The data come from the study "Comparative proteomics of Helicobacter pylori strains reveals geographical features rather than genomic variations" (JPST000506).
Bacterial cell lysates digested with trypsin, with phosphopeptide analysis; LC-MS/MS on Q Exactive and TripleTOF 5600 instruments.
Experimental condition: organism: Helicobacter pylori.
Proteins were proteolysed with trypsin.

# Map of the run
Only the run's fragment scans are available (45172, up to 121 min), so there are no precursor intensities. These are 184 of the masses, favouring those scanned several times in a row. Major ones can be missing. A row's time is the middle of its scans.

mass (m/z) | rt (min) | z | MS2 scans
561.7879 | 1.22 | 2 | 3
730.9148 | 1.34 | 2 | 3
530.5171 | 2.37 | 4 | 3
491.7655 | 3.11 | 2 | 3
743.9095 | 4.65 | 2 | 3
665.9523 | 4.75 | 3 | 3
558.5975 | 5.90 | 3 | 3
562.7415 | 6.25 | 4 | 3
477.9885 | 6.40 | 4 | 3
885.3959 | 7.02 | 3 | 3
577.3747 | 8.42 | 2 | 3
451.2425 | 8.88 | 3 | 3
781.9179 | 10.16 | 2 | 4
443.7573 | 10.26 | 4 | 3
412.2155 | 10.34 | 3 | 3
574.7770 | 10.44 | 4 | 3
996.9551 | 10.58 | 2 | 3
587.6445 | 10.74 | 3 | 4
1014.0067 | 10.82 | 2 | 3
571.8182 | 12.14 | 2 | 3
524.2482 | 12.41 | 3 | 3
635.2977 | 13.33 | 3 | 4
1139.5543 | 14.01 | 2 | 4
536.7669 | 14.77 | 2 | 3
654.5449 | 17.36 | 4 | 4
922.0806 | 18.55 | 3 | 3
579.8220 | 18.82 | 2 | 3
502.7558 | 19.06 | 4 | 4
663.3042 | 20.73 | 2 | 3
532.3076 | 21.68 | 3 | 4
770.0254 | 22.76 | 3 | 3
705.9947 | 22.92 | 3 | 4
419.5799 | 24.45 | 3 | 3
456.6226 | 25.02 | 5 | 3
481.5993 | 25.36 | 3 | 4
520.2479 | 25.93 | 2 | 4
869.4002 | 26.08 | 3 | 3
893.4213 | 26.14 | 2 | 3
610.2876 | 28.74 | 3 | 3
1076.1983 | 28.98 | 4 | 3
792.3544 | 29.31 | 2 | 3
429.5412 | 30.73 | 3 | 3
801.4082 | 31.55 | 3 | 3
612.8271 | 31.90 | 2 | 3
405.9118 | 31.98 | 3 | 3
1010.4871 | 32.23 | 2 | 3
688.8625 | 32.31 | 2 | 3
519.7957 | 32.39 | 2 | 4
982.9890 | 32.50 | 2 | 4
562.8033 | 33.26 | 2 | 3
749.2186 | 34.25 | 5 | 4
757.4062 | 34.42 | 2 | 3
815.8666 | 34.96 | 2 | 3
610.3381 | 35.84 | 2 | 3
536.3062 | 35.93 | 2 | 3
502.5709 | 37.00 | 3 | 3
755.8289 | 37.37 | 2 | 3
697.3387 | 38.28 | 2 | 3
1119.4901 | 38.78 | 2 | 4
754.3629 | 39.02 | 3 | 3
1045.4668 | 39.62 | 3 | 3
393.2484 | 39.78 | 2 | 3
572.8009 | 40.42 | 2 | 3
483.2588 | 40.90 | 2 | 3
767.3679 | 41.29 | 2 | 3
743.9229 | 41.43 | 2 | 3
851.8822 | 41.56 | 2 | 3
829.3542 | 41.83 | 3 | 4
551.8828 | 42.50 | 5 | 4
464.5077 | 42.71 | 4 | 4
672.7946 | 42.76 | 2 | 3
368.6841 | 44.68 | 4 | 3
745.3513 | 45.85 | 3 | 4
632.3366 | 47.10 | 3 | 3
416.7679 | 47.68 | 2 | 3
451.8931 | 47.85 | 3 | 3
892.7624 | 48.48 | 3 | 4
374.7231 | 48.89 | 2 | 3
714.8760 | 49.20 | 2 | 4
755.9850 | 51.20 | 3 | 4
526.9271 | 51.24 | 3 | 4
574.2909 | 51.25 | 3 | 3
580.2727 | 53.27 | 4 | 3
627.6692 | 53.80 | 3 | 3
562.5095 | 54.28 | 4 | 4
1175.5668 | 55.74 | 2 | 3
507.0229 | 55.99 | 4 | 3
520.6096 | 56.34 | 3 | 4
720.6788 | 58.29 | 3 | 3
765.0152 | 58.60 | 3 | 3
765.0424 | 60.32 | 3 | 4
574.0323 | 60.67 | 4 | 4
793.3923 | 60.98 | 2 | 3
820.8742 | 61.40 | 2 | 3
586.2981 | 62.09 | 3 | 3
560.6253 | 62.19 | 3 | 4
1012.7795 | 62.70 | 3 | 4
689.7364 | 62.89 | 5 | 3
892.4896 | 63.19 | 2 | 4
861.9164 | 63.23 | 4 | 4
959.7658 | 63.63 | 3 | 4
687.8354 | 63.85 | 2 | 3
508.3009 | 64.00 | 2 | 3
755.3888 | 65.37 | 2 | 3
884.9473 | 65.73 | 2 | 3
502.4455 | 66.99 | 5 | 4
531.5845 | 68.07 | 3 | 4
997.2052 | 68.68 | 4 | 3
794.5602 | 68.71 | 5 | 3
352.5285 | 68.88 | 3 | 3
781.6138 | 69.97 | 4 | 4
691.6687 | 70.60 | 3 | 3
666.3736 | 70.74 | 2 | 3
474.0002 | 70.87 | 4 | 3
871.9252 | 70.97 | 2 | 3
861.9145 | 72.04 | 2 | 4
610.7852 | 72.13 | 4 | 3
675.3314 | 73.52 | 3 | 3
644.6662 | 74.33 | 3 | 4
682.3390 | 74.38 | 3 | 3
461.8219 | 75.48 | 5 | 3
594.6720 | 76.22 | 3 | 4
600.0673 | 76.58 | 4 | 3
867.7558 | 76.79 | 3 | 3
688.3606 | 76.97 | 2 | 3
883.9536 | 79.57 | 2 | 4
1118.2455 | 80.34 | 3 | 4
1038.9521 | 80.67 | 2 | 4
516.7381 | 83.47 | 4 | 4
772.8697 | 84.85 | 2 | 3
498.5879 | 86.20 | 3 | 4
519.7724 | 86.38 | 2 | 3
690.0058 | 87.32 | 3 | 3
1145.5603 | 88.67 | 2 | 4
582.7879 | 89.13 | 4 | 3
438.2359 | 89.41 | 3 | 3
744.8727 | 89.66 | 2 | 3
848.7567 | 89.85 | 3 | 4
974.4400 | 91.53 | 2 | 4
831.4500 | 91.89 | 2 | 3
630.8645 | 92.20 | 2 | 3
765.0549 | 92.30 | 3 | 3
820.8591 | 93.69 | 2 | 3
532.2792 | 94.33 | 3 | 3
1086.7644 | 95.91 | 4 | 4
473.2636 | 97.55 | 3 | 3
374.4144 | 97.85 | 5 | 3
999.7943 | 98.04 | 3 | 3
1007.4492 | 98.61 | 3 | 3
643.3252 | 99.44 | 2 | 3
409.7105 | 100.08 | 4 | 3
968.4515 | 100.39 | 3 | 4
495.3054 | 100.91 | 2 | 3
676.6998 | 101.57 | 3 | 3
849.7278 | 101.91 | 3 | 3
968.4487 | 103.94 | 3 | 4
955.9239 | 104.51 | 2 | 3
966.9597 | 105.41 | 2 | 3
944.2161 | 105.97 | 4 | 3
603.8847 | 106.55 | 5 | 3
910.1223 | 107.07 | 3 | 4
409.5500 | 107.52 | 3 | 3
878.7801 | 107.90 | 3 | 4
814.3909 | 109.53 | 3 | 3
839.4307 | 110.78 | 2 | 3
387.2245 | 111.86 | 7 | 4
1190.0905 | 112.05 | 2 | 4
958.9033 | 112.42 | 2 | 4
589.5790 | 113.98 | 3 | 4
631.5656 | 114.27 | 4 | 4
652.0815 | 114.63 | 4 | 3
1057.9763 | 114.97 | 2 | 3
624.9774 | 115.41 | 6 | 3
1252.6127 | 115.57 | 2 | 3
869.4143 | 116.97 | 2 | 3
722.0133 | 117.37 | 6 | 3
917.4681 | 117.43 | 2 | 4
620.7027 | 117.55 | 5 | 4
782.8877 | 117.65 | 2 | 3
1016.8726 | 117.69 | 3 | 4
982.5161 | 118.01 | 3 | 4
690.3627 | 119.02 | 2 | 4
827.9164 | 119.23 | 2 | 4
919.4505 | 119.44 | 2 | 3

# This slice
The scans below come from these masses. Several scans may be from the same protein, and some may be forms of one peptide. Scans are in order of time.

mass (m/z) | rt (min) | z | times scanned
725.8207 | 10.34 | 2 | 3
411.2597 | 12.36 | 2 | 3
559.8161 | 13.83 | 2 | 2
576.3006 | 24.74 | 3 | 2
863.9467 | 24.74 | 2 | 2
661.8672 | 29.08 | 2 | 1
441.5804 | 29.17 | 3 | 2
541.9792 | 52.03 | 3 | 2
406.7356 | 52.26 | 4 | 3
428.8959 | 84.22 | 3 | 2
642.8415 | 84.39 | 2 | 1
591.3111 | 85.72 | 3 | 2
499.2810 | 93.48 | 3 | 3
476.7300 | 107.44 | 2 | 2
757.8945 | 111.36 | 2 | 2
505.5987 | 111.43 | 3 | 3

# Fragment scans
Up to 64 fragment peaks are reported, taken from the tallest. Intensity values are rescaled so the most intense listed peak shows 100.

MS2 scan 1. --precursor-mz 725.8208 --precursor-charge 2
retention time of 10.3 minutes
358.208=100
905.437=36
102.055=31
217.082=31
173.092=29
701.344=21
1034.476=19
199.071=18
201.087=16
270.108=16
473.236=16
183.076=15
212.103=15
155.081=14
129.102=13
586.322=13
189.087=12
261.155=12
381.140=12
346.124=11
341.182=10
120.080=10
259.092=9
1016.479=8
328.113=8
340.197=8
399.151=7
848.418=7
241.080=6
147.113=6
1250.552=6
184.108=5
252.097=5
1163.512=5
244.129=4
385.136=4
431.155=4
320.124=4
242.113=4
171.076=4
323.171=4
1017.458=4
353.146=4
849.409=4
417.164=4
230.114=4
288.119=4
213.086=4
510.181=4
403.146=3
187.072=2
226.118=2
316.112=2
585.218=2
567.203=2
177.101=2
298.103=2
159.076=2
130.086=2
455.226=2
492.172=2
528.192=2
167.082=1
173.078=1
Peptide call: EASEEGFDLDPNK
Posterior probability: 99%
Source protein: a variant or close relative of RNA polymerase sigma factor RpoD (rpoD, Q9ZMY3)
Identified fragments:
358.208=100 (y3)
905.437=36 (y8)
102.055=31 (a1)
217.082=31 (int SE)
173.092=29 (a2)
701.344=21 (y6)
1034.476=19 (y9)
199.071=18 (int SE-18)
201.087=16 (b2)
270.108=16 (b3-18)
473.236=16 (y4)
183.076=15 (b2-18)
212.103=15 (int PN)
155.081=14 (none)
129.102=13 (y1-18)
586.322=13 (y5)
189.087=12 (int SE-28)
261.155=12 (y2)
381.140=12 (none)
346.124=11 (int SEE)
341.182=10 (y3-17)
120.080=10 (Imm-F)
259.092=9 (int EE)
1016.479=8 (none)
328.113=8 (int SEE-18)
340.197=8 (y3-18)
399.151=7 (b4-18)
848.418=7 (y7)
241.080=6 (int EE-18)
147.113=6 (y1)
1250.552=6 (y11)
184.108=5 (int PN-28)
252.097=5 (none)
1163.512=5 (y10)
244.129=4 (y2-17)
385.136=4 (none)
431.155=4 (none)
320.124=4 (int GFD)
242.113=4 (none)
171.076=4 (none)
323.171=4 (none)
1017.458=4 (y9-17)
353.146=4 (none)
849.409=4 (none)
417.164=4 (b4)
230.114=4 (none)
288.119=4 (b3)
213.086=4 (int DP)
510.181=4 (none)
403.146=3 (int SEEG)
187.072=2 (int EG)
226.118=2 (none)
316.112=2 (int EEG)
585.218=2 (b6-18)
567.203=2 (none)
177.101=2 (none)
298.103=2 (int EEG-18)
159.076=2 (int AS)
130.086=2 (y1-17)
455.226=2 (y4-18)
492.172=2 (none)
528.192=2 (b5-18)
167.082=1 (none)
173.078=1 (none)

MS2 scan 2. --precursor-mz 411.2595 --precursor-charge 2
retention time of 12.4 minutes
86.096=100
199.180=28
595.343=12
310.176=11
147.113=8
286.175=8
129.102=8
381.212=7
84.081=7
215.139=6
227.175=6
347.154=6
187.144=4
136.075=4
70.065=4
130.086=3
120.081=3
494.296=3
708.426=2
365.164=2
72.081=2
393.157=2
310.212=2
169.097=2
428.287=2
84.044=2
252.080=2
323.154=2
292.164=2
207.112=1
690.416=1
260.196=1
Peptide call: LLTLAYK
Posterior probability: 99%
Source protein: a variant or close relative of RNA polymerase sigma factor RpoD (rpoD, Q9ZMY3)
Identified fragments:
86.096=100 (Imm-L/I)
199.180=28 (a2)
595.343=12 (y5)
310.176=11 (y2)
147.113=8 (y1)
286.175=8 (int TLA)
129.102=8 (y1-18)
381.212=7 (y3)
84.081=7 (Imm-K-17)
215.139=6 (int LT)
227.175=6 (b2)
347.154=6 (none)
187.144=4 (int LT-28)
136.075=4 (Imm-Y)
70.065=4 (none)
130.086=3 (y1-17)
120.081=3 (none)
494.296=3 (y4)
708.426=2 (y6)
365.164=2 (none)
72.081=2 (none)
393.157=2 (none)
310.212=2 (b3-18)
169.097=2 (none)
428.287=2 (none)
84.044=2 (none)
252.080=2 (none)
323.154=2 (none)
292.164=2 (y2-18)
207.112=1 (none)
690.416=1 (y6-18)
260.196=1 (none)

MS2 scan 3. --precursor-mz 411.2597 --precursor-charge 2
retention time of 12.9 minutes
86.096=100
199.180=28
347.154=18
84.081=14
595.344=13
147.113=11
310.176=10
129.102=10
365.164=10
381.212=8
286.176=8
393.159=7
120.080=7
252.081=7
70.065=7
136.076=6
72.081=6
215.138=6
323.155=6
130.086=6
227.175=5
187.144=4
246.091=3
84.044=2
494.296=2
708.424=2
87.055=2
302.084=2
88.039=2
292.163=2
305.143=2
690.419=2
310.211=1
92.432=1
The same precursor as scan 2. Shared peaks include that scan's b2, y1, y2, y3, y4, y5 and y6.
Peptide call: LLTLAYK
Posterior probability: 99%
Source protein: a variant or close relative of RNA polymerase sigma factor RpoD (rpoD, Q9ZMY3)
Identified fragments:
86.096=100 (Imm-L/I)
199.180=28 (a2)
347.154=18 (none)
84.081=14 (Imm-K-17)
595.344=13 (y5)
147.113=11 (y1)
310.176=10 (y2)
129.102=10 (y1-18)
365.164=10 (none)
381.212=8 (y3)
286.176=8 (int TLA)
393.159=7 (none)
120.080=7 (none)
252.081=7 (none)
70.065=7 (none)
136.076=6 (Imm-Y)
72.081=6 (none)
215.138=6 (int LT)
323.155=6 (none)
130.086=6 (y1-17)
227.175=5 (b2)
187.144=4 (int LT-28)
246.091=3 (none)
84.044=2 (none)
494.296=2 (y4)
708.424=2 (y6)
87.055=2 (none)
302.084=2 (none)
88.039=2 (none)
292.163=2 (y2-18)
305.143=2 (none)
690.419=2 (y6-18)
310.211=1 (b3-18)
92.432=1 (none)

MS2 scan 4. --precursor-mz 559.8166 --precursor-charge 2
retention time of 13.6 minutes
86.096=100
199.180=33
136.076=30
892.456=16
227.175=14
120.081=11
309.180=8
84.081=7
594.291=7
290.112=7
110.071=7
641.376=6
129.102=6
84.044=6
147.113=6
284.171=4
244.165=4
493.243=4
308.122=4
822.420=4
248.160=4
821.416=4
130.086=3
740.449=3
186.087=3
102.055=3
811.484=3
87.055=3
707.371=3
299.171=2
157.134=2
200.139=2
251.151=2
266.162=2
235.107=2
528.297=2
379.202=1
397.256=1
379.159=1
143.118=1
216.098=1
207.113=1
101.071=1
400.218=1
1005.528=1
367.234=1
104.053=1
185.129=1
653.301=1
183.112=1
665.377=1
Peptide call: ILANITNMTK
Posterior probability: 99%
Source protein: RNA polymerase sigma factor RpoD (rpoD, Q9ZMY3)
Identified fragments:
86.096=100 (Imm-L/I)
199.180=33 (a2)
136.076=30 (none)
892.456=16 (y8)
227.175=14 (b2)
120.081=11 (none)
309.180=8 (none)
84.081=7 (Imm-K-17)
594.291=7 (y5)
290.112=7 (none)
110.071=7 (none)
641.376=6 (none)
129.102=6 (y1-18)
84.044=6 (none)
147.113=6 (y1)
284.171=4 (none)
244.165=4 (none)
493.243=4 (y4)
308.122=4 (none)
822.420=4 (y7 isotope)
248.160=4 (y2)
821.416=4 (y7)
130.086=3 (y1-17)
740.449=3 (none)
186.087=3 (int AN)
102.055=3 (none)
811.484=3 (none)
87.055=3 (Imm-N)
707.371=3 (y6)
299.171=2 (int LAN)
157.134=2 (int LA-28)
200.139=2 (none)
251.151=2 (none)
266.162=2 (none)
235.107=2 (none)
528.297=2 (none)
379.202=1 (y3)
397.256=1 (none)
379.159=1 (none)
143.118=1 (none)
216.098=1 (int TN)
207.113=1 (none)
101.071=1 (none)
400.218=1 (int ANIT)
1005.528=1 (y9)
367.234=1 (none)
104.053=1 (Imm-M)
185.129=1 (int LA)
653.301=1 (none)
183.112=1 (none)
665.377=1 (none)
Looks chimeric with: GSYAVLMLHK (2+, m/z 559.80): y2 284.17, b3 308.12, b4 379.16, y3 397.26, y4 528.30, y5 641.38, y6 740.45, y7 811.48

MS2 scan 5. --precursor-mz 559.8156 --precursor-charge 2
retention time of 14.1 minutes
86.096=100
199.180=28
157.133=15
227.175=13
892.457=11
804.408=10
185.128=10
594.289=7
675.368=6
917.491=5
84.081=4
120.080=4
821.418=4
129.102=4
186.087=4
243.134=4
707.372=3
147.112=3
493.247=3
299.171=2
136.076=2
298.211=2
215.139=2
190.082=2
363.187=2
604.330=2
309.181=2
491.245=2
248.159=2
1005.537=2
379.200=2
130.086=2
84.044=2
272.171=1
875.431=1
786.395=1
Same precursor as scan 4. The peaks in common include that scan's y2, y3, y4, y5, y6, y7, y8 and y9.
Peptide call: ILANITNMTK
Posterior probability: 99%
Source protein: RNA polymerase sigma factor RpoD (rpoD, Q9ZMY3)
Identified fragments:
86.096=100 (Imm-L/I)
199.180=28 (a2)
157.133=15 (int LA-28)
227.175=13 (b2)
892.457=11 (y8)
804.408=10 (none)
185.128=10 (int LA)
594.289=7 (y5)
675.368=6 (none)
917.491=5 (none)
84.081=4 (Imm-K-17)
120.080=4 (none)
821.418=4 (y7)
129.102=4 (y1-18)
186.087=4 (int AN)
243.134=4 (none)
707.372=3 (y6)
147.112=3 (y1)
493.247=3 (y4)
299.171=2 (int LAN)
136.076=2 (none)
298.211=2 (b3)
215.139=2 (int IT)
190.082=2 (none)
363.187=2 (none)
604.330=2 (none)
309.181=2 (none)
491.245=2 (none)
248.159=2 (y2)
1005.537=2 (y9)
379.200=2 (y3)
130.086=2 (y1-17)
84.044=2 (none)
272.171=1 (none)
875.431=1 (y8-17)
786.395=1 (none)

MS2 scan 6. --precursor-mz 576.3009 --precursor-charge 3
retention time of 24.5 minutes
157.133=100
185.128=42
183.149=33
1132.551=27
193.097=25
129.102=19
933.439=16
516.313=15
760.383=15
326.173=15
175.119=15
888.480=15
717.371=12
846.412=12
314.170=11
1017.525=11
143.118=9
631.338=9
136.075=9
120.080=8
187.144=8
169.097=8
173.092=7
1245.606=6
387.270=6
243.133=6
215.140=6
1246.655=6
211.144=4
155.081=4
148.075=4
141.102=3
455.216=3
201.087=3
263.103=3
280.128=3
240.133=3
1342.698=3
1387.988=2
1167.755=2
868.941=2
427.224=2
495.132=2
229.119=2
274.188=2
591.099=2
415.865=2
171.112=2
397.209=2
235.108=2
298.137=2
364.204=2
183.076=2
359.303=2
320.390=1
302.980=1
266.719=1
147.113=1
Peptide call: ALEAPIDEKEDELVR
Posterior probability: 99%
Source protein: RNA polymerase sigma factor RpoD (rpoD, Q9ZMY3)
Identified fragments:
157.133=100 (a2)
185.128=42 (b2)
183.149=33 (int PI-28)
1132.551=27 (y9)
193.097=25 (none)
129.102=19 (none)
933.439=16 (none)
516.313=15 (y4)
760.383=15 (y6)
326.173=15 (int PID)
175.119=15 (y1)
888.480=15 (y7)
717.371=12 (none)
846.412=12 (none)
314.170=11 (b3)
1017.525=11 (y8)
143.118=9 (none)
631.338=9 (y5)
136.075=9 (none)
120.080=8 (none)
187.144=8 (none)
169.097=8 (int AP)
173.092=7 (int EA-28)
1245.606=6 (none)
387.270=6 (y3)
243.133=6 (int LE)
215.140=6 (int LE-28)
1246.655=6 (none)
211.144=4 (int PI)
155.081=4 (none)
148.075=4 (none)
141.102=3 (int AP-28)
455.216=3 (int PIDE)
201.087=3 (int EA)
263.103=3 (none)
280.128=3 (int EAP-18)
240.133=3 (none)
1342.698=3 (y11)
1387.988=2 (none)
1167.755=2 (none)
868.941=2 (none)
427.224=2 (none)
495.132=2 (none)
229.119=2 (int ID)
274.188=2 (y2)
591.099=2 (none)
415.865=2 (none)
171.112=2 (none)
397.209=2 (int APID)
235.108=2 (none)
298.137=2 (int EAP)
364.204=2 (none)
183.076=2 (int EA-18)
359.303=2 (none)
320.390=1 (none)
302.980=1 (none)
266.719=1 (none)
147.113=1 (none)

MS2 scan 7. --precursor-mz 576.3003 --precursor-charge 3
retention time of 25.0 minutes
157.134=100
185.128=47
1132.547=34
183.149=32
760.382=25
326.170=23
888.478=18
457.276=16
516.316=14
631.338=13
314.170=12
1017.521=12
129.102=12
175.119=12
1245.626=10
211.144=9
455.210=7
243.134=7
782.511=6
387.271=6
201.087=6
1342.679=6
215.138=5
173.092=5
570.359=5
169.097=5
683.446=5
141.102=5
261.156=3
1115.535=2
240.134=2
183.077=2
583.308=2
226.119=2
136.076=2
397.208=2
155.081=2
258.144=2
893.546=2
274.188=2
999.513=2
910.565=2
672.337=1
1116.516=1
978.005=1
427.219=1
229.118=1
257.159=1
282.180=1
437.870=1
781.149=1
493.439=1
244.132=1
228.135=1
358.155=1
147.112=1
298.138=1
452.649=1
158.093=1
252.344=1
The same precursor as scan 6. The peaks in common include that scan's y3, y4, y5, y6, y7, y8, y9 and y11.
Peptide call: ALEAPIDEKEDELVR
Posterior probability: 99%
Source protein: RNA polymerase sigma factor RpoD (rpoD, Q9ZMY3)
Identified fragments:
157.134=100 (a2)
185.128=47 (b2)
1132.547=34 (y9)
183.149=32 (int PI-28)
760.382=25 (y6)
326.170=23 (int PID)
888.478=18 (y7)
457.276=16 (none)
516.316=14 (y4)
631.338=13 (y5)
314.170=12 (b3)
1017.521=12 (y8)
129.102=12 (none)
175.119=12 (y1)
1245.626=10 (y10)
211.144=9 (int PI)
455.210=7 (int PIDE)
243.134=7 (int LE)
782.511=6 (none)
387.271=6 (y3)
201.087=6 (int EA)
1342.679=6 (y11)
215.138=5 (int LE-28)
173.092=5 (int EA-28)
570.359=5 (none)
169.097=5 (int AP)
683.446=5 (none)
141.102=5 (int AP-28)
261.156=3 (none)
1115.535=2 (none)
240.134=2 (int EK-18)
183.077=2 (int EA-18)
583.308=2 (int PIDEK)
226.119=2 (none)
136.076=2 (none)
397.208=2 (int APID)
155.081=2 (none)
258.144=2 (int EK)
893.546=2 (none)
274.188=2 (y2)
999.513=2 (y8-18)
910.565=2 (none)
672.337=1 (none)
1116.516=1 (none)
978.005=1 (none)
427.219=1 (none)
229.118=1 (int ID)
257.159=1 (y2-17)
282.180=1 (int API)
437.870=1 (none)
781.149=1 (none)
493.439=1 (none)
244.132=1 (none)
228.135=1 (none)
358.155=1 (none)
147.112=1 (none)
298.138=1 (int EAP)
452.649=1 (none)
158.093=1 (y1-17)
252.344=1 (none)

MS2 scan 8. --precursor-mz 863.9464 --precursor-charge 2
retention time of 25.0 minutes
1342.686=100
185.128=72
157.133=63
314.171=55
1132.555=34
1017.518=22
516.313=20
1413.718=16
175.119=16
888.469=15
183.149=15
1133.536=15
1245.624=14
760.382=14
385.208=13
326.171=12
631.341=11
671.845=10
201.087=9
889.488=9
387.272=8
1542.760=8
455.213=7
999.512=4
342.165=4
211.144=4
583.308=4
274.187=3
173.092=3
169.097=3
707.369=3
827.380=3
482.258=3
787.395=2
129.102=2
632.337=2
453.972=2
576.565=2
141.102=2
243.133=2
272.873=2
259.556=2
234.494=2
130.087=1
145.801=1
Same neutral mass as scan 7, in a different charge state and at about the same time. Shared peaks include scan 7's y4, y5, y6, y7, y8, y9, y10 and y11.
Peptide call: ALEAPIDEKEDELVR
Posterior probability: 99%
Source protein: RNA polymerase sigma factor RpoD (rpoD, Q9ZMY3)
Identified fragments:
1342.686=100 (y11)
185.128=72 (b2)
157.133=63 (a2)
314.171=55 (b3)
1132.555=34 (y9)
1017.518=22 (y8)
516.313=20 (y4)
1413.718=16 (y12)
175.119=16 (y1)
888.469=15 (y7)
183.149=15 (int PI-28)
1133.536=15 (none)
1245.624=14 (y10)
760.382=14 (y6)
385.208=13 (b4)
326.171=12 (int PID)
631.341=11 (y5)
671.845=10 (y11(2+))
201.087=9 (int EA)
889.488=9 (none)
387.272=8 (y3)
1542.760=8 (y13)
455.213=7 (int PIDE)
999.512=4 (y8-18)
342.165=4 (none)
211.144=4 (int PI)
583.308=4 (int PIDEK)
274.187=3 (y2)
173.092=3 (int EA-28)
169.097=3 (int AP)
707.369=3 (y12(2+))
827.380=3 (none)
482.258=3 (b5)
787.395=2 (none)
129.102=2 (none)
632.337=2 (none)
453.972=2 (none)
576.565=2 (none)
141.102=2 (int AP-28)
243.133=2 (int LE)
272.873=2 (none)
259.556=2 (none)
234.494=2 (none)
130.087=1 (none)
145.801=1 (none)

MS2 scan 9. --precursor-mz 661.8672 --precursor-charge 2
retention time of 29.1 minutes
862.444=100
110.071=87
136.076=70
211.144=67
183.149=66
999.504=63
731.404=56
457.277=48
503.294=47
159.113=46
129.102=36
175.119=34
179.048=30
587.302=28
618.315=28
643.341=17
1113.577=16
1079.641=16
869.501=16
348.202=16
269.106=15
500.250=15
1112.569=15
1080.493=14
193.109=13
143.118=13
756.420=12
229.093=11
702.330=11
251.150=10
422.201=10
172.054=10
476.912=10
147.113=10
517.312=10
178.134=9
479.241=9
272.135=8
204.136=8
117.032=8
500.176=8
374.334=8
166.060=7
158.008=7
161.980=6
Peptide call: IPIHMIDTINR
Posterior probability: 99%
Source protein: RNA polymerase sigma factor RpoD (rpoD, Q9ZMY3)
Identified fragments:
862.444=100 (y7)
110.071=87 (Imm-H)
136.076=70 (none)
211.144=67 (b2)
183.149=66 (a2)
999.504=63 (y8)
731.404=56 (y6)
457.277=48 (none)
503.294=47 (y4)
159.113=46 (none)
129.102=36 (none)
175.119=34 (y1)
179.048=30 (none)
587.302=28 (none)
618.315=28 (y5)
643.341=17 (none)
1113.577=16 (none)
1079.641=16 (none)
869.501=16 (none)
348.202=16 (int PIH)
269.106=15 (int HM)
500.250=15 (y8(2+))
1112.569=15 (none)
1080.493=14 (none)
193.109=13 (none)
143.118=13 (none)
756.420=12 (none)
229.093=11 (none)
702.330=11 (none)
251.150=10 (int IH)
422.201=10 (none)
172.054=10 (none)
476.912=10 (none)
147.113=10 (none)
517.312=10 (none)
178.134=9 (none)
479.241=9 (int PIHM)
272.135=8 (y2-17)
204.136=8 (none)
117.032=8 (none)
500.176=8 (none)
374.334=8 (none)
166.060=7 (none)
158.008=7 (none)
161.980=6 (none)

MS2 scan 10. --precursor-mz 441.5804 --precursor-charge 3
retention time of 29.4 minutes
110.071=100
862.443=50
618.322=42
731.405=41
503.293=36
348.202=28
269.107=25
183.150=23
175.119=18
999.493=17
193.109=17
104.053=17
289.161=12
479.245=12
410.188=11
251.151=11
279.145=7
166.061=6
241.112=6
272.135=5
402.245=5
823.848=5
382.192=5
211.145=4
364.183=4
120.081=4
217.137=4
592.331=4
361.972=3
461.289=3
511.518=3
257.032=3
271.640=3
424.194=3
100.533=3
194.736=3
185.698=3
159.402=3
The same neutral mass as scan 9, in a different charge state and at about the same time. The peaks in common include that scan's b2, y1, y4, y5, y6, y7 and y8.
Peptide call: IPIHMIDTINR
Posterior probability: 99%
Source protein: RNA polymerase sigma factor RpoD (rpoD, Q9ZMY3)
Identified fragments:
110.071=100 (Imm-H)
862.443=50 (y7)
618.322=42 (y5)
731.405=41 (y6)
503.293=36 (y4)
348.202=28 (int PIH)
269.107=25 (int HM)
183.150=23 (a2)
175.119=18 (y1)
999.493=17 (y8)
193.109=17 (none)
104.053=17 (Imm-M)
289.161=12 (y2)
479.245=12 (int PIHM)
410.188=11 (none)
251.151=11 (int IH)
279.145=7 (none)
166.061=6 (none)
241.112=6 (int HM-28)
272.135=5 (y2-17)
402.245=5 (y3)
823.848=5 (none)
382.192=5 (int IHM)
211.145=4 (b2)
364.183=4 (none)
120.081=4 (none)
217.137=4 (none)
592.331=4 (b5)
361.972=3 (none)
461.289=3 (b4)
511.518=3 (none)
257.032=3 (none)
271.640=3 (none)
424.194=3 (none)
100.533=3 (none)
194.736=3 (none)
185.698=3 (none)
159.402=3 (none)

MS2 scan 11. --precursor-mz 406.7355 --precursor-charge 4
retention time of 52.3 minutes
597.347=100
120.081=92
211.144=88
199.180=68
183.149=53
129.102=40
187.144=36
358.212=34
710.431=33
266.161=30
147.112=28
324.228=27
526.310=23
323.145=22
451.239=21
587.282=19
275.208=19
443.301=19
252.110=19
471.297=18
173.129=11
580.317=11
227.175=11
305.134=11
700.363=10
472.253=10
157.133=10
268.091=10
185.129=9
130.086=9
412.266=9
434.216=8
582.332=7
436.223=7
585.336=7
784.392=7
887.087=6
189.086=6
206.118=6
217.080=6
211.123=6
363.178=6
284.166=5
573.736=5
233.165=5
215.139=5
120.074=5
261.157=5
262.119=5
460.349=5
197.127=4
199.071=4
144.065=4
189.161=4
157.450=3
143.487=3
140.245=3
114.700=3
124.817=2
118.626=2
Peptide call: LPLFNDTLIANHKK
Posterior probability: 99%
Source protein: RNA polymerase sigma factor RpoD (rpoD, Q9ZMY3)
Identified fragments:
597.347=100 (y5)
120.081=92 (Imm-F)
211.144=88 (b2)
199.180=68 (int LI-28)
183.149=53 (a2)
129.102=40 (y1-18)
187.144=36 (int TL-28)
358.212=34 (int PLF)
710.431=33 (y6)
266.161=30 (int HK)
147.112=28 (y1)
324.228=27 (b3)
526.310=23 (y4)
323.145=22 (int ANH)
451.239=21 (int ANHK)
587.282=19 (int PLFND)
275.208=19 (y2)
443.301=19 (a4)
252.110=19 (int NH)
471.297=18 (b4)
173.129=11 (none)
580.317=11 (y5-17)
227.175=11 (int LI)
305.134=11 (none)
700.363=10 (b6)
472.253=10 (int PLFN)
157.133=10 (int IA-28)
268.091=10 (none)
185.129=9 (int IA)
130.086=9 (y1-17)
412.266=9 (y3)
434.216=8 (none)
582.332=7 (none)
436.223=7 (none)
585.336=7 (b5)
784.392=7 (b7-17)
887.087=6 (none)
189.086=6 (int DT-28)
206.118=6 (none)
217.080=6 (int DT)
211.123=6 (none)
363.178=6 (none)
284.166=5 (none)
573.736=5 (none)
233.165=5 (int LF-28)
215.139=5 (int TL)
120.074=5 (none)
261.157=5 (int LF)
262.119=5 (int FN)
460.349=5 (none)
197.127=4 (int TL-18)
199.071=4 (int DT-18)
144.065=4 (none)
189.161=4 (none)
157.450=3 (none)
143.487=3 (none)
140.245=3 (none)
114.700=3 (none)
124.817=2 (none)
118.626=2 (none)

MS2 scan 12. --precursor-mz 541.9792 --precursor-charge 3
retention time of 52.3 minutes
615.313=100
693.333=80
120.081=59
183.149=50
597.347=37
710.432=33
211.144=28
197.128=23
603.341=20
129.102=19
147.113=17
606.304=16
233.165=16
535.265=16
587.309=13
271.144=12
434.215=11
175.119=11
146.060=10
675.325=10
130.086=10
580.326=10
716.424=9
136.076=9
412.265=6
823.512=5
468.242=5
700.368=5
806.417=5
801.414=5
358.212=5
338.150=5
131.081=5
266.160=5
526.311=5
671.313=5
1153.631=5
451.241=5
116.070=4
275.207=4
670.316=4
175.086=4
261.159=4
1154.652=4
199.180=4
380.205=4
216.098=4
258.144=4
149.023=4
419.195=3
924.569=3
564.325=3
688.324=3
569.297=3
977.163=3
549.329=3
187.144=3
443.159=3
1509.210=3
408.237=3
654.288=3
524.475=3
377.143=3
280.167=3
The same neutral mass as scan 11, in a different charge state and at about the same time. Shared peaks include scan 11's b2, b6, y1, y2, y3, y4, y5 and y6.
Peptide call: LPLFNDTLIANHKK
Posterior probability: 98%
Source protein: RNA polymerase sigma factor RpoD (rpoD, Q9ZMY3)
Identified fragments:
615.313=100 (none)
693.333=80 (none)
120.081=59 (Imm-F)
183.149=50 (a2)
597.347=37 (y5)
710.432=33 (y6)
211.144=28 (b2)
197.128=23 (none)
603.341=20 (none)
129.102=19 (y1-18)
147.113=17 (y1)
606.304=16 (none)
233.165=16 (none)
535.265=16 (none)
587.309=13 (none)
271.144=12 (none)
434.215=11 (none)
175.119=11 (none)
146.060=10 (none)
675.325=10 (none)
130.086=10 (y1-17)
580.326=10 (y5-17)
716.424=9 (none)
136.076=9 (none)
412.265=6 (y3)
823.512=5 (y7)
468.242=5 (none)
700.368=5 (b6)
806.417=5 (none)
801.414=5 (b7)
358.212=5 (int PLF)
338.150=5 (none)
131.081=5 (none)
266.160=5 (none)
526.311=5 (y4)
671.313=5 (none)
1153.631=5 (y10)
451.241=5 (int ANHK)
116.070=4 (none)
275.207=4 (y2)
670.316=4 (none)
175.086=4 (none)
261.159=4 (none)
1154.652=4 (none)
199.180=4 (none)
380.205=4 (int NHK)
216.098=4 (none)
258.144=4 (none)
149.023=4 (none)
419.195=3 (none)
924.569=3 (y8)
564.325=3 (none)
688.324=3 (none)
569.297=3 (none)
977.163=3 (none)
549.329=3 (none)
187.144=3 (none)
443.159=3 (none)
1509.210=3 (none)
408.237=3 (none)
654.288=3 (none)
524.475=3 (none)
377.143=3 (int FND)
280.167=3 (none)

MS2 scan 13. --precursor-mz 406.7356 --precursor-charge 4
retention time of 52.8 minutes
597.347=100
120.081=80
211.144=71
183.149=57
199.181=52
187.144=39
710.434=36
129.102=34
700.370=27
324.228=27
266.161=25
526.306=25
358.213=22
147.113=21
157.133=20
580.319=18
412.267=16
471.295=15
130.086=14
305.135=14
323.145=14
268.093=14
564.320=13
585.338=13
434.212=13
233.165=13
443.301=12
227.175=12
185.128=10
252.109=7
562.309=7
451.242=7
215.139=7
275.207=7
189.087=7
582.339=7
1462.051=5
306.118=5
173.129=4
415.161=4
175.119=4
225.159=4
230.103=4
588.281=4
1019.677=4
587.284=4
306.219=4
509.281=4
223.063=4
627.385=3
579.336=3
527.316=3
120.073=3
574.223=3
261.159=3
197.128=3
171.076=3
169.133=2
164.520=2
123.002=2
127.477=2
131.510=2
Same precursor as scan 11. Shared peaks include scan 11's b5, b6, y1, y2, y3, y4, y5 and y6.
Peptide call: LPLFNDTLIANHKK
Posterior probability: 99%
Source protein: RNA polymerase sigma factor RpoD (rpoD, Q9ZMY3)
Identified fragments:
597.347=100 (y5)
120.081=80 (Imm-F)
211.144=71 (b2)
183.149=57 (a2)
199.181=52 (int LI-28)
187.144=39 (int TL-28)
710.434=36 (y6)
129.102=34 (y1-18)
700.370=27 (b6)
324.228=27 (b3)
266.161=25 (int HK)
526.306=25 (y4)
358.213=22 (int PLF)
147.113=21 (y1)
157.133=20 (int IA-28)
580.319=18 (y5-17)
412.267=16 (y3)
471.295=15 (b4)
130.086=14 (y1-17)
305.135=14 (none)
323.145=14 (int ANH)
268.093=14 (none)
564.320=13 (none)
585.338=13 (b5)
434.212=13 (none)
233.165=13 (int LF-28)
443.301=12 (a4)
227.175=12 (int LI)
185.128=10 (int IA)
252.109=7 (int NH)
562.309=7 (none)
451.242=7 (int ANHK)
215.139=7 (int TL)
275.207=7 (y2)
189.087=7 (none)
582.339=7 (none)
1462.051=5 (none)
306.118=5 (none)
173.129=4 (none)
415.161=4 (none)
175.119=4 (none)
225.159=4 (none)
230.103=4 (none)
588.281=4 (none)
1019.677=4 (none)
587.284=4 (int PLFND)
306.219=4 (b3-18)
509.281=4 (y4-17)
223.063=4 (none)
627.385=3 (none)
579.336=3 (none)
527.316=3 (none)
120.073=3 (none)
574.223=3 (none)
261.159=3 (int LF)
197.128=3 (int TL-18)
171.076=3 (none)
169.133=2 (none)
164.520=2 (none)
123.002=2 (none)
127.477=2 (none)
131.510=2 (none)

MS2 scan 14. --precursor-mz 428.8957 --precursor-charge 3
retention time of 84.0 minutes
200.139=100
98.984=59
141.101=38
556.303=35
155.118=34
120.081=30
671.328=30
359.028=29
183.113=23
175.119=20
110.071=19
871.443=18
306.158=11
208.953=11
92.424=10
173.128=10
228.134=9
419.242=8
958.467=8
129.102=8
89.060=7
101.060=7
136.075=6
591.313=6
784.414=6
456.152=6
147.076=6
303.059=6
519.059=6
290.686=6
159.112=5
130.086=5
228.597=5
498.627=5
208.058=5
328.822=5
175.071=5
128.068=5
Peptide call: NIVSSIDHIMR
Posterior probability: 99%
Source protein: RNA polymerase sigma factor RpoD (rpoD, Q9ZMY3)
Identified fragments:
200.139=100 (a2)
98.984=59 (none)
141.101=38 (none)
556.303=35 (y4)
155.118=34 (none)
120.081=30 (none)
671.328=30 (y5)
359.028=29 (none)
183.113=23 (none)
175.119=20 (y1)
110.071=19 (Imm-H)
871.443=18 (y7)
306.158=11 (y2)
208.953=11 (none)
92.424=10 (none)
173.128=10 (none)
228.134=9 (b2)
419.242=8 (y3)
958.467=8 (y8)
129.102=8 (none)
89.060=7 (none)
101.060=7 (none)
136.075=6 (none)
591.313=6 (none)
784.414=6 (y6)
456.152=6 (none)
147.076=6 (int SS-28)
303.059=6 (none)
519.059=6 (none)
290.686=6 (none)
159.112=5 (none)
130.086=5 (none)
228.597=5 (none)
498.627=5 (none)
208.058=5 (none)
328.822=5 (none)
175.071=5 (int SS)
128.068=5 (none)

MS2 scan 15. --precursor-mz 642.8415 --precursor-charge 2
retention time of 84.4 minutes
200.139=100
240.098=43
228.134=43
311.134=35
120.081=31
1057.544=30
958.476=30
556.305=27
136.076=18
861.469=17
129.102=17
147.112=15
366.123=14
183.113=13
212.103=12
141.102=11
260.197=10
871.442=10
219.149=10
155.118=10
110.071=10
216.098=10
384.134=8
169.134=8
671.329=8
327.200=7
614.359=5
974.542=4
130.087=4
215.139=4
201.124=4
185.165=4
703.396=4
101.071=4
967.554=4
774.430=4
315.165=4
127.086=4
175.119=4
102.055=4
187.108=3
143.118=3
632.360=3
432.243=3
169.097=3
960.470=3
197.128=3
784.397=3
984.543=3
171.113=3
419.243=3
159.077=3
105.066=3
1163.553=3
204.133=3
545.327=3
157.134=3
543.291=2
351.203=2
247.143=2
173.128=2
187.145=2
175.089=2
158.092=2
The same neutral mass as scan 14, at another charge and at about the same time. The peaks in common include that scan's b2, y1, y3, y4, y5, y7 and y8.
Peptide call: NIVSSIDHIMR
Posterior probability: 99%
Source protein: RNA polymerase sigma factor RpoD (rpoD, Q9ZMY3)
Identified fragments:
200.139=100 (a2)
240.098=43 (none)
228.134=43 (b2)
311.134=35 (none)
120.081=31 (none)
1057.544=30 (y9)
958.476=30 (y8)
556.305=27 (y4)
136.076=18 (none)
861.469=17 (none)
129.102=17 (none)
147.112=15 (none)
366.123=14 (none)
183.113=13 (int SI-18)
212.103=12 (none)
141.102=11 (none)
260.197=10 (none)
871.442=10 (y7)
219.149=10 (none)
155.118=10 (none)
110.071=10 (Imm-H)
216.098=10 (none)
384.134=8 (none)
169.134=8 (none)
671.329=8 (y5)
327.200=7 (b3)
614.359=5 (none)
974.542=4 (none)
130.087=4 (none)
215.139=4 (none)
201.124=4 (int SI)
185.165=4 (none)
703.396=4 (none)
101.071=4 (none)
967.554=4 (none)
774.430=4 (none)
315.165=4 (none)
127.086=4 (none)
175.119=4 (y1)
102.055=4 (none)
187.108=3 (int VS)
143.118=3 (none)
632.360=3 (none)
432.243=3 (none)
169.097=3 (int VS-18)
960.470=3 (none)
197.128=3 (none)
784.397=3 (none)
984.543=3 (none)
171.113=3 (none)
419.243=3 (y3)
159.077=3 (none)
105.066=3 (none)
1163.553=3 (none)
204.133=3 (none)
545.327=3 (none)
157.134=3 (none)
543.291=2 (none)
351.203=2 (none)
247.143=2 (none)
173.128=2 (int SI-28)
187.145=2 (none)
175.089=2 (none)
158.092=2 (y1-17)

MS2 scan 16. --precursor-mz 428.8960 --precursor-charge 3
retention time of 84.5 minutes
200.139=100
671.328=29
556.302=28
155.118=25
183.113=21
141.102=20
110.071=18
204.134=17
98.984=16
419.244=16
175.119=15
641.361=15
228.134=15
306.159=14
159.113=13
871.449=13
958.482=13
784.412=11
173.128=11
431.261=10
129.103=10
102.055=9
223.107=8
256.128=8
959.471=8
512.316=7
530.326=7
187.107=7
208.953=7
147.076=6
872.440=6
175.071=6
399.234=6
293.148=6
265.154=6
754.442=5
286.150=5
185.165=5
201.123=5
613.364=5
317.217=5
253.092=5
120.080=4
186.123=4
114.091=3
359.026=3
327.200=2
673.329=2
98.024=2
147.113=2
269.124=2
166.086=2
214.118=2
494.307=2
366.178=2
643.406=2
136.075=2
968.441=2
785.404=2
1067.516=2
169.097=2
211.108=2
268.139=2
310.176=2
The same precursor as scan 14. The peaks in common include that scan's y1, y2, y3, y4, y5, y6, y7 and y8.
Peptide call: NIVSSIDHIMR
Posterior probability: 99%
Source protein: RNA polymerase sigma factor RpoD (rpoD, Q9ZMY3)
Identified fragments:
200.139=100 (a2)
671.328=29 (y5)
556.302=28 (y4)
155.118=25 (none)
183.113=21 (int SI-18)
141.102=20 (none)
110.071=18 (Imm-H)
204.134=17 (none)
98.984=16 (none)
419.244=16 (y3)
175.119=15 (y1)
641.361=15 (none)
228.134=15 (b2)
306.159=14 (y2)
159.113=13 (int VS-28)
871.449=13 (y7)
958.482=13 (y8)
784.412=11 (y6)
173.128=11 (int SI-28)
431.261=10 (none)
129.103=10 (none)
102.055=9 (none)
223.107=8 (none)
256.128=8 (none)
959.471=8 (none)
512.316=7 (none)
530.326=7 (none)
187.107=7 (int VS)
208.953=7 (none)
147.076=6 (int SS-28)
872.440=6 (none)
175.071=6 (int SS)
399.234=6 (none)
293.148=6 (none)
265.154=6 (none)
754.442=5 (none)
286.150=5 (none)
185.165=5 (none)
201.123=5 (int SI)
613.364=5 (none)
317.217=5 (none)
253.092=5 (int DH)
120.080=4 (none)
186.123=4 (none)
114.091=3 (none)
359.026=3 (none)
327.200=2 (b3)
673.329=2 (none)
98.024=2 (none)
147.113=2 (none)
269.124=2 (none)
166.086=2 (none)
214.118=2 (none)
494.307=2 (none)
366.178=2 (int IDH)
643.406=2 (none)
136.075=2 (none)
968.441=2 (none)
785.404=2 (none)
1067.516=2 (none)
169.097=2 (int VS-18)
211.108=2 (b2-17)
268.139=2 (none)
310.176=2 (b3-17)
Looks chimeric with: ERILELVNLGK (3+, m/z 428.59): y1 147.11, y2 204.13, b2 286.15, y3 317.22, b3 399.23, y4 431.26, b4 512.32, y5 530.33, b5 641.36, b6 754.44

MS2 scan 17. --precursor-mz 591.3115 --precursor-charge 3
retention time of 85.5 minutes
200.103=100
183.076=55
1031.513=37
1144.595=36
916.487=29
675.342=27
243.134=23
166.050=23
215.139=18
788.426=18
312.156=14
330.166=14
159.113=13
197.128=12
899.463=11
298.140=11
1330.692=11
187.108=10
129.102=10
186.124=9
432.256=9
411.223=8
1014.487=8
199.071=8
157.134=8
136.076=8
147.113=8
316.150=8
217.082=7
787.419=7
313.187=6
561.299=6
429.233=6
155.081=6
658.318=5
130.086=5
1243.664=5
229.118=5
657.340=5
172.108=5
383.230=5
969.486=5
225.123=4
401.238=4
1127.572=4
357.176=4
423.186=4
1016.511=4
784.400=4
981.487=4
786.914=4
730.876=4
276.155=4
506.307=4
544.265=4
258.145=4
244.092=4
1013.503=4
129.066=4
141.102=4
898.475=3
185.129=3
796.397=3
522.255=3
Peptide call: AQIESVLDQLNEREK
Posterior probability: 99%
Source protein: RNA polymerase sigma factor RpoD (rpoD, Q9ZMY3)
Identified fragments:
200.103=100 (b2)
183.076=55 (b2-17)
1031.513=37 (y8)
1144.595=36 (y9)
916.487=29 (y7)
675.342=27 (y5)
243.134=23 (int IE)
166.050=23 (none)
215.139=18 (int IE-28)
788.426=18 (y6)
312.156=14 (int IES-18)
330.166=14 (int IES)
159.113=13 (int SV-28)
197.128=12 (none)
899.463=11 (y7-17)
298.140=11 (int ESV-18)
1330.692=11 (y11)
187.108=10 (int SV)
129.102=10 (y1-18)
186.124=9 (none)
432.256=9 (y3)
411.223=8 (none)
1014.487=8 (y8-17)
199.071=8 (int ES-18)
157.134=8 (none)
136.076=8 (none)
147.113=8 (y1)
316.150=8 (int ESV)
217.082=7 (int ES)
787.419=7 (y13(2+) isotope)
313.187=6 (b3)
561.299=6 (y4)
429.233=6 (int IESV)
155.081=6 (none)
658.318=5 (y5-17)
130.086=5 (y1-17)
1243.664=5 (y10)
229.118=5 (int LD)
657.340=5 (none)
172.108=5 (a2)
383.230=5 (none)
969.486=5 (none)
225.123=4 (int IE-18)
401.238=4 (none)
1127.572=4 (y9-17)
357.176=4 (int LDQ)
423.186=4 (none)
1016.511=4 (none)
784.400=4 (none)
981.487=4 (none)
786.914=4 (y13(2+))
730.876=4 (none)
276.155=4 (y2)
506.307=4 (none)
544.265=4 (none)
258.145=4 (y2-18)
244.092=4 (int DQ)
1013.503=4 (y8-18)
129.066=4 (none)
141.102=4 (none)
898.475=3 (y7-18)
185.129=3 (none)
796.397=3 (none)
522.255=3 (none)

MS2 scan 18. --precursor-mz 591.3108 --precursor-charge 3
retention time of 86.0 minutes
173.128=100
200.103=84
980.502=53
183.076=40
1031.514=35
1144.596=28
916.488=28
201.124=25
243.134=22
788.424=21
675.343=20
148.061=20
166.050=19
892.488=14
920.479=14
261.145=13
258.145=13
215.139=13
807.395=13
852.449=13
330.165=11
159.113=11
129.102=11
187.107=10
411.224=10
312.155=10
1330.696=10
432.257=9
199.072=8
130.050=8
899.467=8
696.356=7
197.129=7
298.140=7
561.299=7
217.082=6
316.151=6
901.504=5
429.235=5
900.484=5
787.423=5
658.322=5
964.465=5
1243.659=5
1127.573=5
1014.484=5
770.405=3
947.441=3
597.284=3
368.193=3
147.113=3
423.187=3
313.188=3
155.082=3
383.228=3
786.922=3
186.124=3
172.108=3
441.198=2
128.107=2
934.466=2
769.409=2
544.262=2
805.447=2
The same precursor as scan 17. Shared peaks include that scan's y5, y6, y7, y8, y9, y10, y11 and y13(2+).
Peptide call: AQIESVLDQLNEREK
Posterior probability: 99%
Source protein: RNA polymerase sigma factor RpoD (rpoD, Q9ZMY3)
Identified fragments:
173.128=100 (none)
200.103=84 (b2)
980.502=53 (none)
183.076=40 (b2-17)
1031.514=35 (y8)
1144.596=28 (y9)
916.488=28 (y7)
201.124=25 (none)
243.134=22 (int IE)
788.424=21 (y6)
675.343=20 (y5)
148.061=20 (none)
166.050=19 (none)
892.488=14 (none)
920.479=14 (none)
261.145=13 (none)
258.145=13 (y2-18)
215.139=13 (int IE-28)
807.395=13 (none)
852.449=13 (none)
330.165=11 (int IES)
159.113=11 (int SV-28)
129.102=11 (y1-18)
187.107=10 (int SV)
411.224=10 (none)
312.155=10 (int IES-18)
1330.696=10 (y11)
432.257=9 (y3)
199.072=8 (int ES-18)
130.050=8 (none)
899.467=8 (y7-17)
696.356=7 (none)
197.129=7 (none)
298.140=7 (int ESV-18)
561.299=7 (y4)
217.082=6 (int ES)
316.151=6 (int ESV)
901.504=5 (none)
429.235=5 (int IESV)
900.484=5 (none)
787.423=5 (none)
658.322=5 (y5-17)
964.465=5 (none)
1243.659=5 (y10)
1127.573=5 (y9-17)
1014.484=5 (y8-17)
770.405=3 (none)
947.441=3 (none)
597.284=3 (none)
368.193=3 (none)
147.113=3 (y1)
423.187=3 (none)
313.188=3 (b3)
155.082=3 (none)
383.228=3 (none)
786.922=3 (y13(2+))
186.124=3 (none)
172.108=3 (a2)
441.198=2 (none)
128.107=2 (none)
934.466=2 (none)
769.409=2 (none)
544.262=2 (none)
805.447=2 (none)

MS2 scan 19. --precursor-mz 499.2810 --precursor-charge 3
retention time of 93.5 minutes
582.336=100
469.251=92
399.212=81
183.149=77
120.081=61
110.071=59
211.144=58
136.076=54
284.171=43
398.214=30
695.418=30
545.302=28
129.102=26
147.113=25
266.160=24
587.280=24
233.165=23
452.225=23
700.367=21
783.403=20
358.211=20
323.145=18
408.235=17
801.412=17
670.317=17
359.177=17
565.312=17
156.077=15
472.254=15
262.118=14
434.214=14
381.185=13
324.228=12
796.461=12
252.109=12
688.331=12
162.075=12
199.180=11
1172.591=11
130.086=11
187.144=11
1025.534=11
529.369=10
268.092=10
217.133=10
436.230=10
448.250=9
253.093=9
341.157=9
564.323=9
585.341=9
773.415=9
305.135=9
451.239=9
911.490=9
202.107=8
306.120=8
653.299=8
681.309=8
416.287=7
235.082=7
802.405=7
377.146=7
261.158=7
Relative to scan 11, the neutral mass is about 128.09 Da lighter. Shared peaks include that scan's b2, b3, b5, b6 and y1. Shifted by that mass: that scan's y3 to 284.17 (y2 here), y4 to 398.21 (y3 here), y5 to 469.25 (y4 here), y6 to 582.34 (y5 here).
Peptide call: LPLFNDTLIANHK
Posterior probability: 95%
Source protein: RNA polymerase sigma factor RpoD (rpoD, Q9ZMY3)
Identified fragments:
582.336=100 (y5)
469.251=92 (y4)
399.212=81 (none)
183.149=77 (a2)
120.081=61 (Imm-F)
110.071=59 (Imm-H)
211.144=58 (b2)
136.076=54 (none)
284.171=43 (y2)
398.214=30 (y3)
695.418=30 (y6)
545.302=28 (none)
129.102=26 (y1-18)
147.113=25 (y1)
266.160=24 (y2-18)
587.280=24 (int PLFND)
233.165=23 (int LF-28)
452.225=23 (y4-17)
700.367=21 (b6)
783.403=20 (b7-18)
358.211=20 (int PLF)
323.145=18 (int ANH)
408.235=17 (none)
801.412=17 (b7)
670.317=17 (none)
359.177=17 (none)
565.312=17 (y5-17)
156.077=15 (none)
472.254=15 (int PLFN)
262.118=14 (int FN)
434.214=14 (none)
381.185=13 (y3-17)
324.228=12 (b3)
796.461=12 (y7)
252.109=12 (int NH)
688.331=12 (int PLFNDT)
162.075=12 (none)
199.180=11 (none)
1172.591=11 (none)
130.086=11 (y1-17)
187.144=11 (none)
1025.534=11 (y9)
529.369=10 (none)
268.092=10 (none)
217.133=10 (none)
436.230=10 (int IANH)
448.250=9 (none)
253.093=9 (none)
341.157=9 (none)
564.323=9 (none)
585.341=9 (b5)
773.415=9 (a7)
305.135=9 (none)
451.239=9 (y4-18)
911.490=9 (y8)
202.107=8 (none)
306.120=8 (none)
653.299=8 (none)
681.309=8 (none)
416.287=7 (none)
235.082=7 (none)
802.405=7 (none)
377.146=7 (int FND)
261.158=7 (int LF)

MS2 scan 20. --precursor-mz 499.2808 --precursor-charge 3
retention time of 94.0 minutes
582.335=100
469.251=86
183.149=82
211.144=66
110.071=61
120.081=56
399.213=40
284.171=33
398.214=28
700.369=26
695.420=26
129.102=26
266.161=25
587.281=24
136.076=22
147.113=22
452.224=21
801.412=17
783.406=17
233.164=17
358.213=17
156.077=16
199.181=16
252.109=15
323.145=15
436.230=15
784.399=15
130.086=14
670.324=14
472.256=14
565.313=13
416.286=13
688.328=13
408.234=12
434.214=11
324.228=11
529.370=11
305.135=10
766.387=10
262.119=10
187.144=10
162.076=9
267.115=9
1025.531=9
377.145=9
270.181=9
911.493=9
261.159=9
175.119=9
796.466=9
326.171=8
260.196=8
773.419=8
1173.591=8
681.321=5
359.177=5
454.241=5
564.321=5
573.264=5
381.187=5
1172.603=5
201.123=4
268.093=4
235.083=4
The same precursor as scan 19. Shared peaks include that scan's y2, y3, y4, y5, y6, y7, y8 and y9.
Peptide call: LPLFNDTLIANHK
Posterior probability: 99%
Source protein: RNA polymerase sigma factor RpoD (rpoD, Q9ZMY3)
Identified fragments:
582.335=100 (y5)
469.251=86 (y4)
183.149=82 (a2)
211.144=66 (b2)
110.071=61 (Imm-H)
120.081=56 (Imm-F)
399.213=40 (none)
284.171=33 (y2)
398.214=28 (y3)
700.369=26 (b6)
695.420=26 (y6)
129.102=26 (y1-18)
266.161=25 (y2-18)
587.281=24 (int PLFND)
136.076=22 (none)
147.113=22 (y1)
452.224=21 (y4-17)
801.412=17 (b7)
783.406=17 (b7-18)
233.164=17 (int LF-28)
358.213=17 (int PLF)
156.077=16 (none)
199.181=16 (none)
252.109=15 (int NH)
323.145=15 (int ANH)
436.230=15 (int IANH)
784.399=15 (none)
130.086=14 (y1-17)
670.324=14 (none)
472.256=14 (int PLFN)
565.313=13 (y5-17)
416.286=13 (none)
688.328=13 (int PLFNDT)
408.234=12 (none)
434.214=11 (none)
324.228=11 (b3)
529.370=11 (none)
305.135=10 (none)
766.387=10 (none)
262.119=10 (int FN)
187.144=10 (none)
162.076=9 (none)
267.115=9 (none)
1025.531=9 (y9)
377.145=9 (int FND)
270.181=9 (none)
911.493=9 (y8)
261.159=9 (int LF)
175.119=9 (none)
796.466=9 (y7)
326.171=8 (none)
260.196=8 (none)
773.419=8 (a7)
1173.591=8 (none)
681.321=5 (none)
359.177=5 (none)
454.241=5 (none)
564.321=5 (none)
573.264=5 (none)
381.187=5 (y3-17)
1172.603=5 (y10)
201.123=4 (none)
268.093=4 (none)
235.083=4 (none)

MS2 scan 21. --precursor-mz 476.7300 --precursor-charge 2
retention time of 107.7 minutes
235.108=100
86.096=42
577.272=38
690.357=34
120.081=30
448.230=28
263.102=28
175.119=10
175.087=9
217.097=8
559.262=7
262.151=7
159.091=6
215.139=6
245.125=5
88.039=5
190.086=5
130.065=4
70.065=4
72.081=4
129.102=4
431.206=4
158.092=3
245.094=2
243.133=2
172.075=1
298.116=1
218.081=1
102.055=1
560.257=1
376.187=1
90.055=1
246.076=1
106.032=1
Peptide call: DFLEWSR
Posterior probability: 99%
Source protein: RNA polymerase sigma factor RpoD (rpoD, Q9ZMY3)
Identified fragments:
235.108=100 (a2)
86.096=42 (Imm-L/I)
577.272=38 (y4)
690.357=34 (y5)
120.081=30 (Imm-F)
448.230=28 (y3)
263.102=28 (b2)
175.119=10 (y1)
175.087=9 (none)
217.097=8 (none)
559.262=7 (y4-18)
262.151=7 (y2)
159.091=6 (Imm-W)
215.139=6 (int LE-28)
245.125=5 (y2-17)
88.039=5 (a1)
190.086=5 (none)
130.065=4 (none)
70.065=4 (none)
72.081=4 (none)
129.102=4 (none)
431.206=4 (y3-17)
158.092=3 (y1-17)
245.094=2 (b2-18)
243.133=2 (int LE)
172.075=1 (none)
298.116=1 (none)
218.081=1 (none)
102.055=1 (Imm-E)
560.257=1 (none)
376.187=1 (b3)
90.055=1 (none)
246.076=1 (none)
106.032=1 (none)

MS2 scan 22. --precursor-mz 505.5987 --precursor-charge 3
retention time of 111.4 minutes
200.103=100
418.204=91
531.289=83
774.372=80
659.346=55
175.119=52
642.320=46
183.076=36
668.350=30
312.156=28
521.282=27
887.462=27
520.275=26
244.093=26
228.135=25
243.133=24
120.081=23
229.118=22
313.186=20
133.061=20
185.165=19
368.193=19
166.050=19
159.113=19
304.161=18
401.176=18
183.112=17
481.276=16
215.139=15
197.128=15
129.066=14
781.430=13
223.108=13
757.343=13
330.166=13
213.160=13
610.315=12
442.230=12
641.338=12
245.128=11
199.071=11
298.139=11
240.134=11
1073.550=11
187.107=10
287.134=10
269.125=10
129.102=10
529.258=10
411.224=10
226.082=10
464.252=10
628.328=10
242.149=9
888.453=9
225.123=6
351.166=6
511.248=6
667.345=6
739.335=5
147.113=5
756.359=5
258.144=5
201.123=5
Relative to scan 18, this peptide measures about 257.14 Da lighter. The peaks in common include that scan's b2 and b3. Shifted by that mass: scan 18's y3 to 175.12 (y1 here), y4 to 304.16 (y2 here), y5 to 418.20 (y3 here), y6 to 531.29 (y4 here), y7 to 659.35 (y5 here).
Peptide call: AQIESVLDQLNER
Posterior probability: 99%
Source protein: RNA polymerase sigma factor RpoD (rpoD, Q9ZMY3)
Identified fragments:
200.103=100 (b2)
418.204=91 (y3)
531.289=83 (y4)
774.372=80 (y6)
659.346=55 (y5)
175.119=52 (y1)
642.320=46 (y5-17)
183.076=36 (b2-17)
668.350=30 (none)
312.156=28 (int IES-18)
521.282=27 (none)
887.462=27 (y7)
520.275=26 (none)
244.093=26 (int DQ)
228.135=25 (int LN)
243.133=24 (int IE)
120.081=23 (none)
229.118=22 (int LD)
313.186=20 (b3)
133.061=20 (none)
185.165=19 (int VL-28)
368.193=19 (none)
166.050=19 (none)
159.113=19 (int SV-28)
304.161=18 (y2)
401.176=18 (y3-17)
183.112=17 (none)
481.276=16 (none)
215.139=15 (int IE-28)
197.128=15 (none)
129.066=14 (none)
781.430=13 (none)
223.108=13 (none)
757.343=13 (y6-17)
330.166=13 (int IES)
213.160=13 (int VL)
610.315=12 (b6-18)
442.230=12 (b4)
641.338=12 (y5-18)
245.128=11 (none)
199.071=11 (none)
298.139=11 (none)
240.134=11 (none)
1073.550=11 (y9)
187.107=10 (int SV)
287.134=10 (y2-17)
269.125=10 (none)
129.102=10 (none)
529.258=10 (b5)
411.224=10 (none)
226.082=10 (none)
464.252=10 (none)
628.328=10 (b6)
242.149=9 (int QI)
888.453=9 (none)
225.123=6 (int IE-18)
351.166=6 (none)
511.248=6 (b5-18)
667.345=6 (none)
739.335=5 (none)
147.113=5 (none)
756.359=5 (y6-18)
258.144=5 (none)
201.123=5 (int LD-28)

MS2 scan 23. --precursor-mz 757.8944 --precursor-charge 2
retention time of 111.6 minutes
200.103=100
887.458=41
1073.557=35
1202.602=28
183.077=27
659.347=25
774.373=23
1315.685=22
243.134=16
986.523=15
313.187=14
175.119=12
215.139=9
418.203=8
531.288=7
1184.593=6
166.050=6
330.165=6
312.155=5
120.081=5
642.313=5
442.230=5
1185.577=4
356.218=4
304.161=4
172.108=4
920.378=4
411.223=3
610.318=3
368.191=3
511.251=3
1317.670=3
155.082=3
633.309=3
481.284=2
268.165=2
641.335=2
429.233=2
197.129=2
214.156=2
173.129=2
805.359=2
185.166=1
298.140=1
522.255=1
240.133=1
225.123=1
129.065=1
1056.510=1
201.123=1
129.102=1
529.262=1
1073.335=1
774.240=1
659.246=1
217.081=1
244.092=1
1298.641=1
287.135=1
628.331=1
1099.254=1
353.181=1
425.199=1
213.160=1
The same neutral mass as scan 22, at another charge and at about the same time. The peaks in common include that scan's y1, y2, y3, y4, y5, y6, y7 and y9.
Peptide call: AQIESVLDQLNER
Posterior probability: 99%
Source protein: RNA polymerase sigma factor RpoD (rpoD, Q9ZMY3)
Identified fragments:
200.103=100 (b2)
887.458=41 (y7)
1073.557=35 (y9)
1202.602=28 (y10)
183.077=27 (b2-17)
659.347=25 (y5)
774.373=23 (y6)
1315.685=22 (y11)
243.134=16 (int IE)
986.523=15 (y8)
313.187=14 (b3)
175.119=12 (y1)
215.139=9 (int IE-28)
418.203=8 (y3)
531.288=7 (y4)
1184.593=6 (y10-18)
166.050=6 (none)
330.165=6 (int IES)
312.155=5 (int IES-18)
120.081=5 (none)
642.313=5 (none)
442.230=5 (b4)
1185.577=4 (y10-17)
356.218=4 (none)
304.161=4 (y2)
172.108=4 (a2)
920.378=4 (none)
411.223=3 (none)
610.318=3 (b6-18)
368.191=3 (none)
511.251=3 (b5-18)
1317.670=3 (none)
155.082=3 (none)
633.309=3 (none)
481.284=2 (none)
268.165=2 (none)
641.335=2 (y5-18)
429.233=2 (int IESV)
197.129=2 (none)
214.156=2 (none)
173.129=2 (none)
805.359=2 (none)
185.166=1 (int VL-28)
298.140=1 (none)
522.255=1 (none)
240.133=1 (none)
225.123=1 (int IE-18)
129.065=1 (none)
1056.510=1 (none)
201.123=1 (none)
129.102=1 (none)
529.262=1 (b5)
1073.335=1 (none)
774.240=1 (none)
659.246=1 (none)
217.081=1 (int ES)
244.092=1 (int DQ)
1298.641=1 (none)
287.135=1 (y2-17)
628.331=1 (b6)
1099.254=1 (none)
353.181=1 (none)
425.199=1 (b4-17)
213.160=1 (int VL)

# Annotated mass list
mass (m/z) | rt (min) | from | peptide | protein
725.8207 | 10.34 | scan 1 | EASEEGFDLDPNK | a variant or close relative of rpoD
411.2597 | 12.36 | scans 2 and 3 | LLTLAYK | a variant or close relative of rpoD
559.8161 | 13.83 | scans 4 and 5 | ILANITNMTK | rpoD
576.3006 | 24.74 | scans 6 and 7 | ALEAPIDEKEDELVR | rpoD
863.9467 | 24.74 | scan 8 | ALEAPIDEKEDELVR | rpoD
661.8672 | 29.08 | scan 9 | IPIHMIDTINR | rpoD
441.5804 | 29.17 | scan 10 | IPIHMIDTINR | rpoD
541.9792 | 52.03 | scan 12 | LPLFNDTLIANHKK | rpoD
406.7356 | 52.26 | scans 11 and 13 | LPLFNDTLIANHKK | rpoD
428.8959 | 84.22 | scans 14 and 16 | NIVSSIDHIMR | rpoD
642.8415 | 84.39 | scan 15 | NIVSSIDHIMR | rpoD
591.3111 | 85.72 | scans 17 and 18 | AQIESVLDQLNEREK | rpoD
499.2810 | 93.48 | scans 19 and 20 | LPLFNDTLIANHK | rpoD
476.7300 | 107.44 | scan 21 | DFLEWSR | rpoD
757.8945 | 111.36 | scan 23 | AQIESVLDQLNER | rpoD
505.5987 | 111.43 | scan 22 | AQIESVLDQLNER | rpoD

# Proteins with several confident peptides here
- Scans 1, 2, 3, 4, 5, 6, 7, 8, 9, 10, 11, 12, 13, 14, 15, 16, 17, 18, 19, 20, 21, 22 and 23: 11 peptides of RNA polymerase sigma factor RpoD (rpoD, Q9ZMY3) or of its close relatives.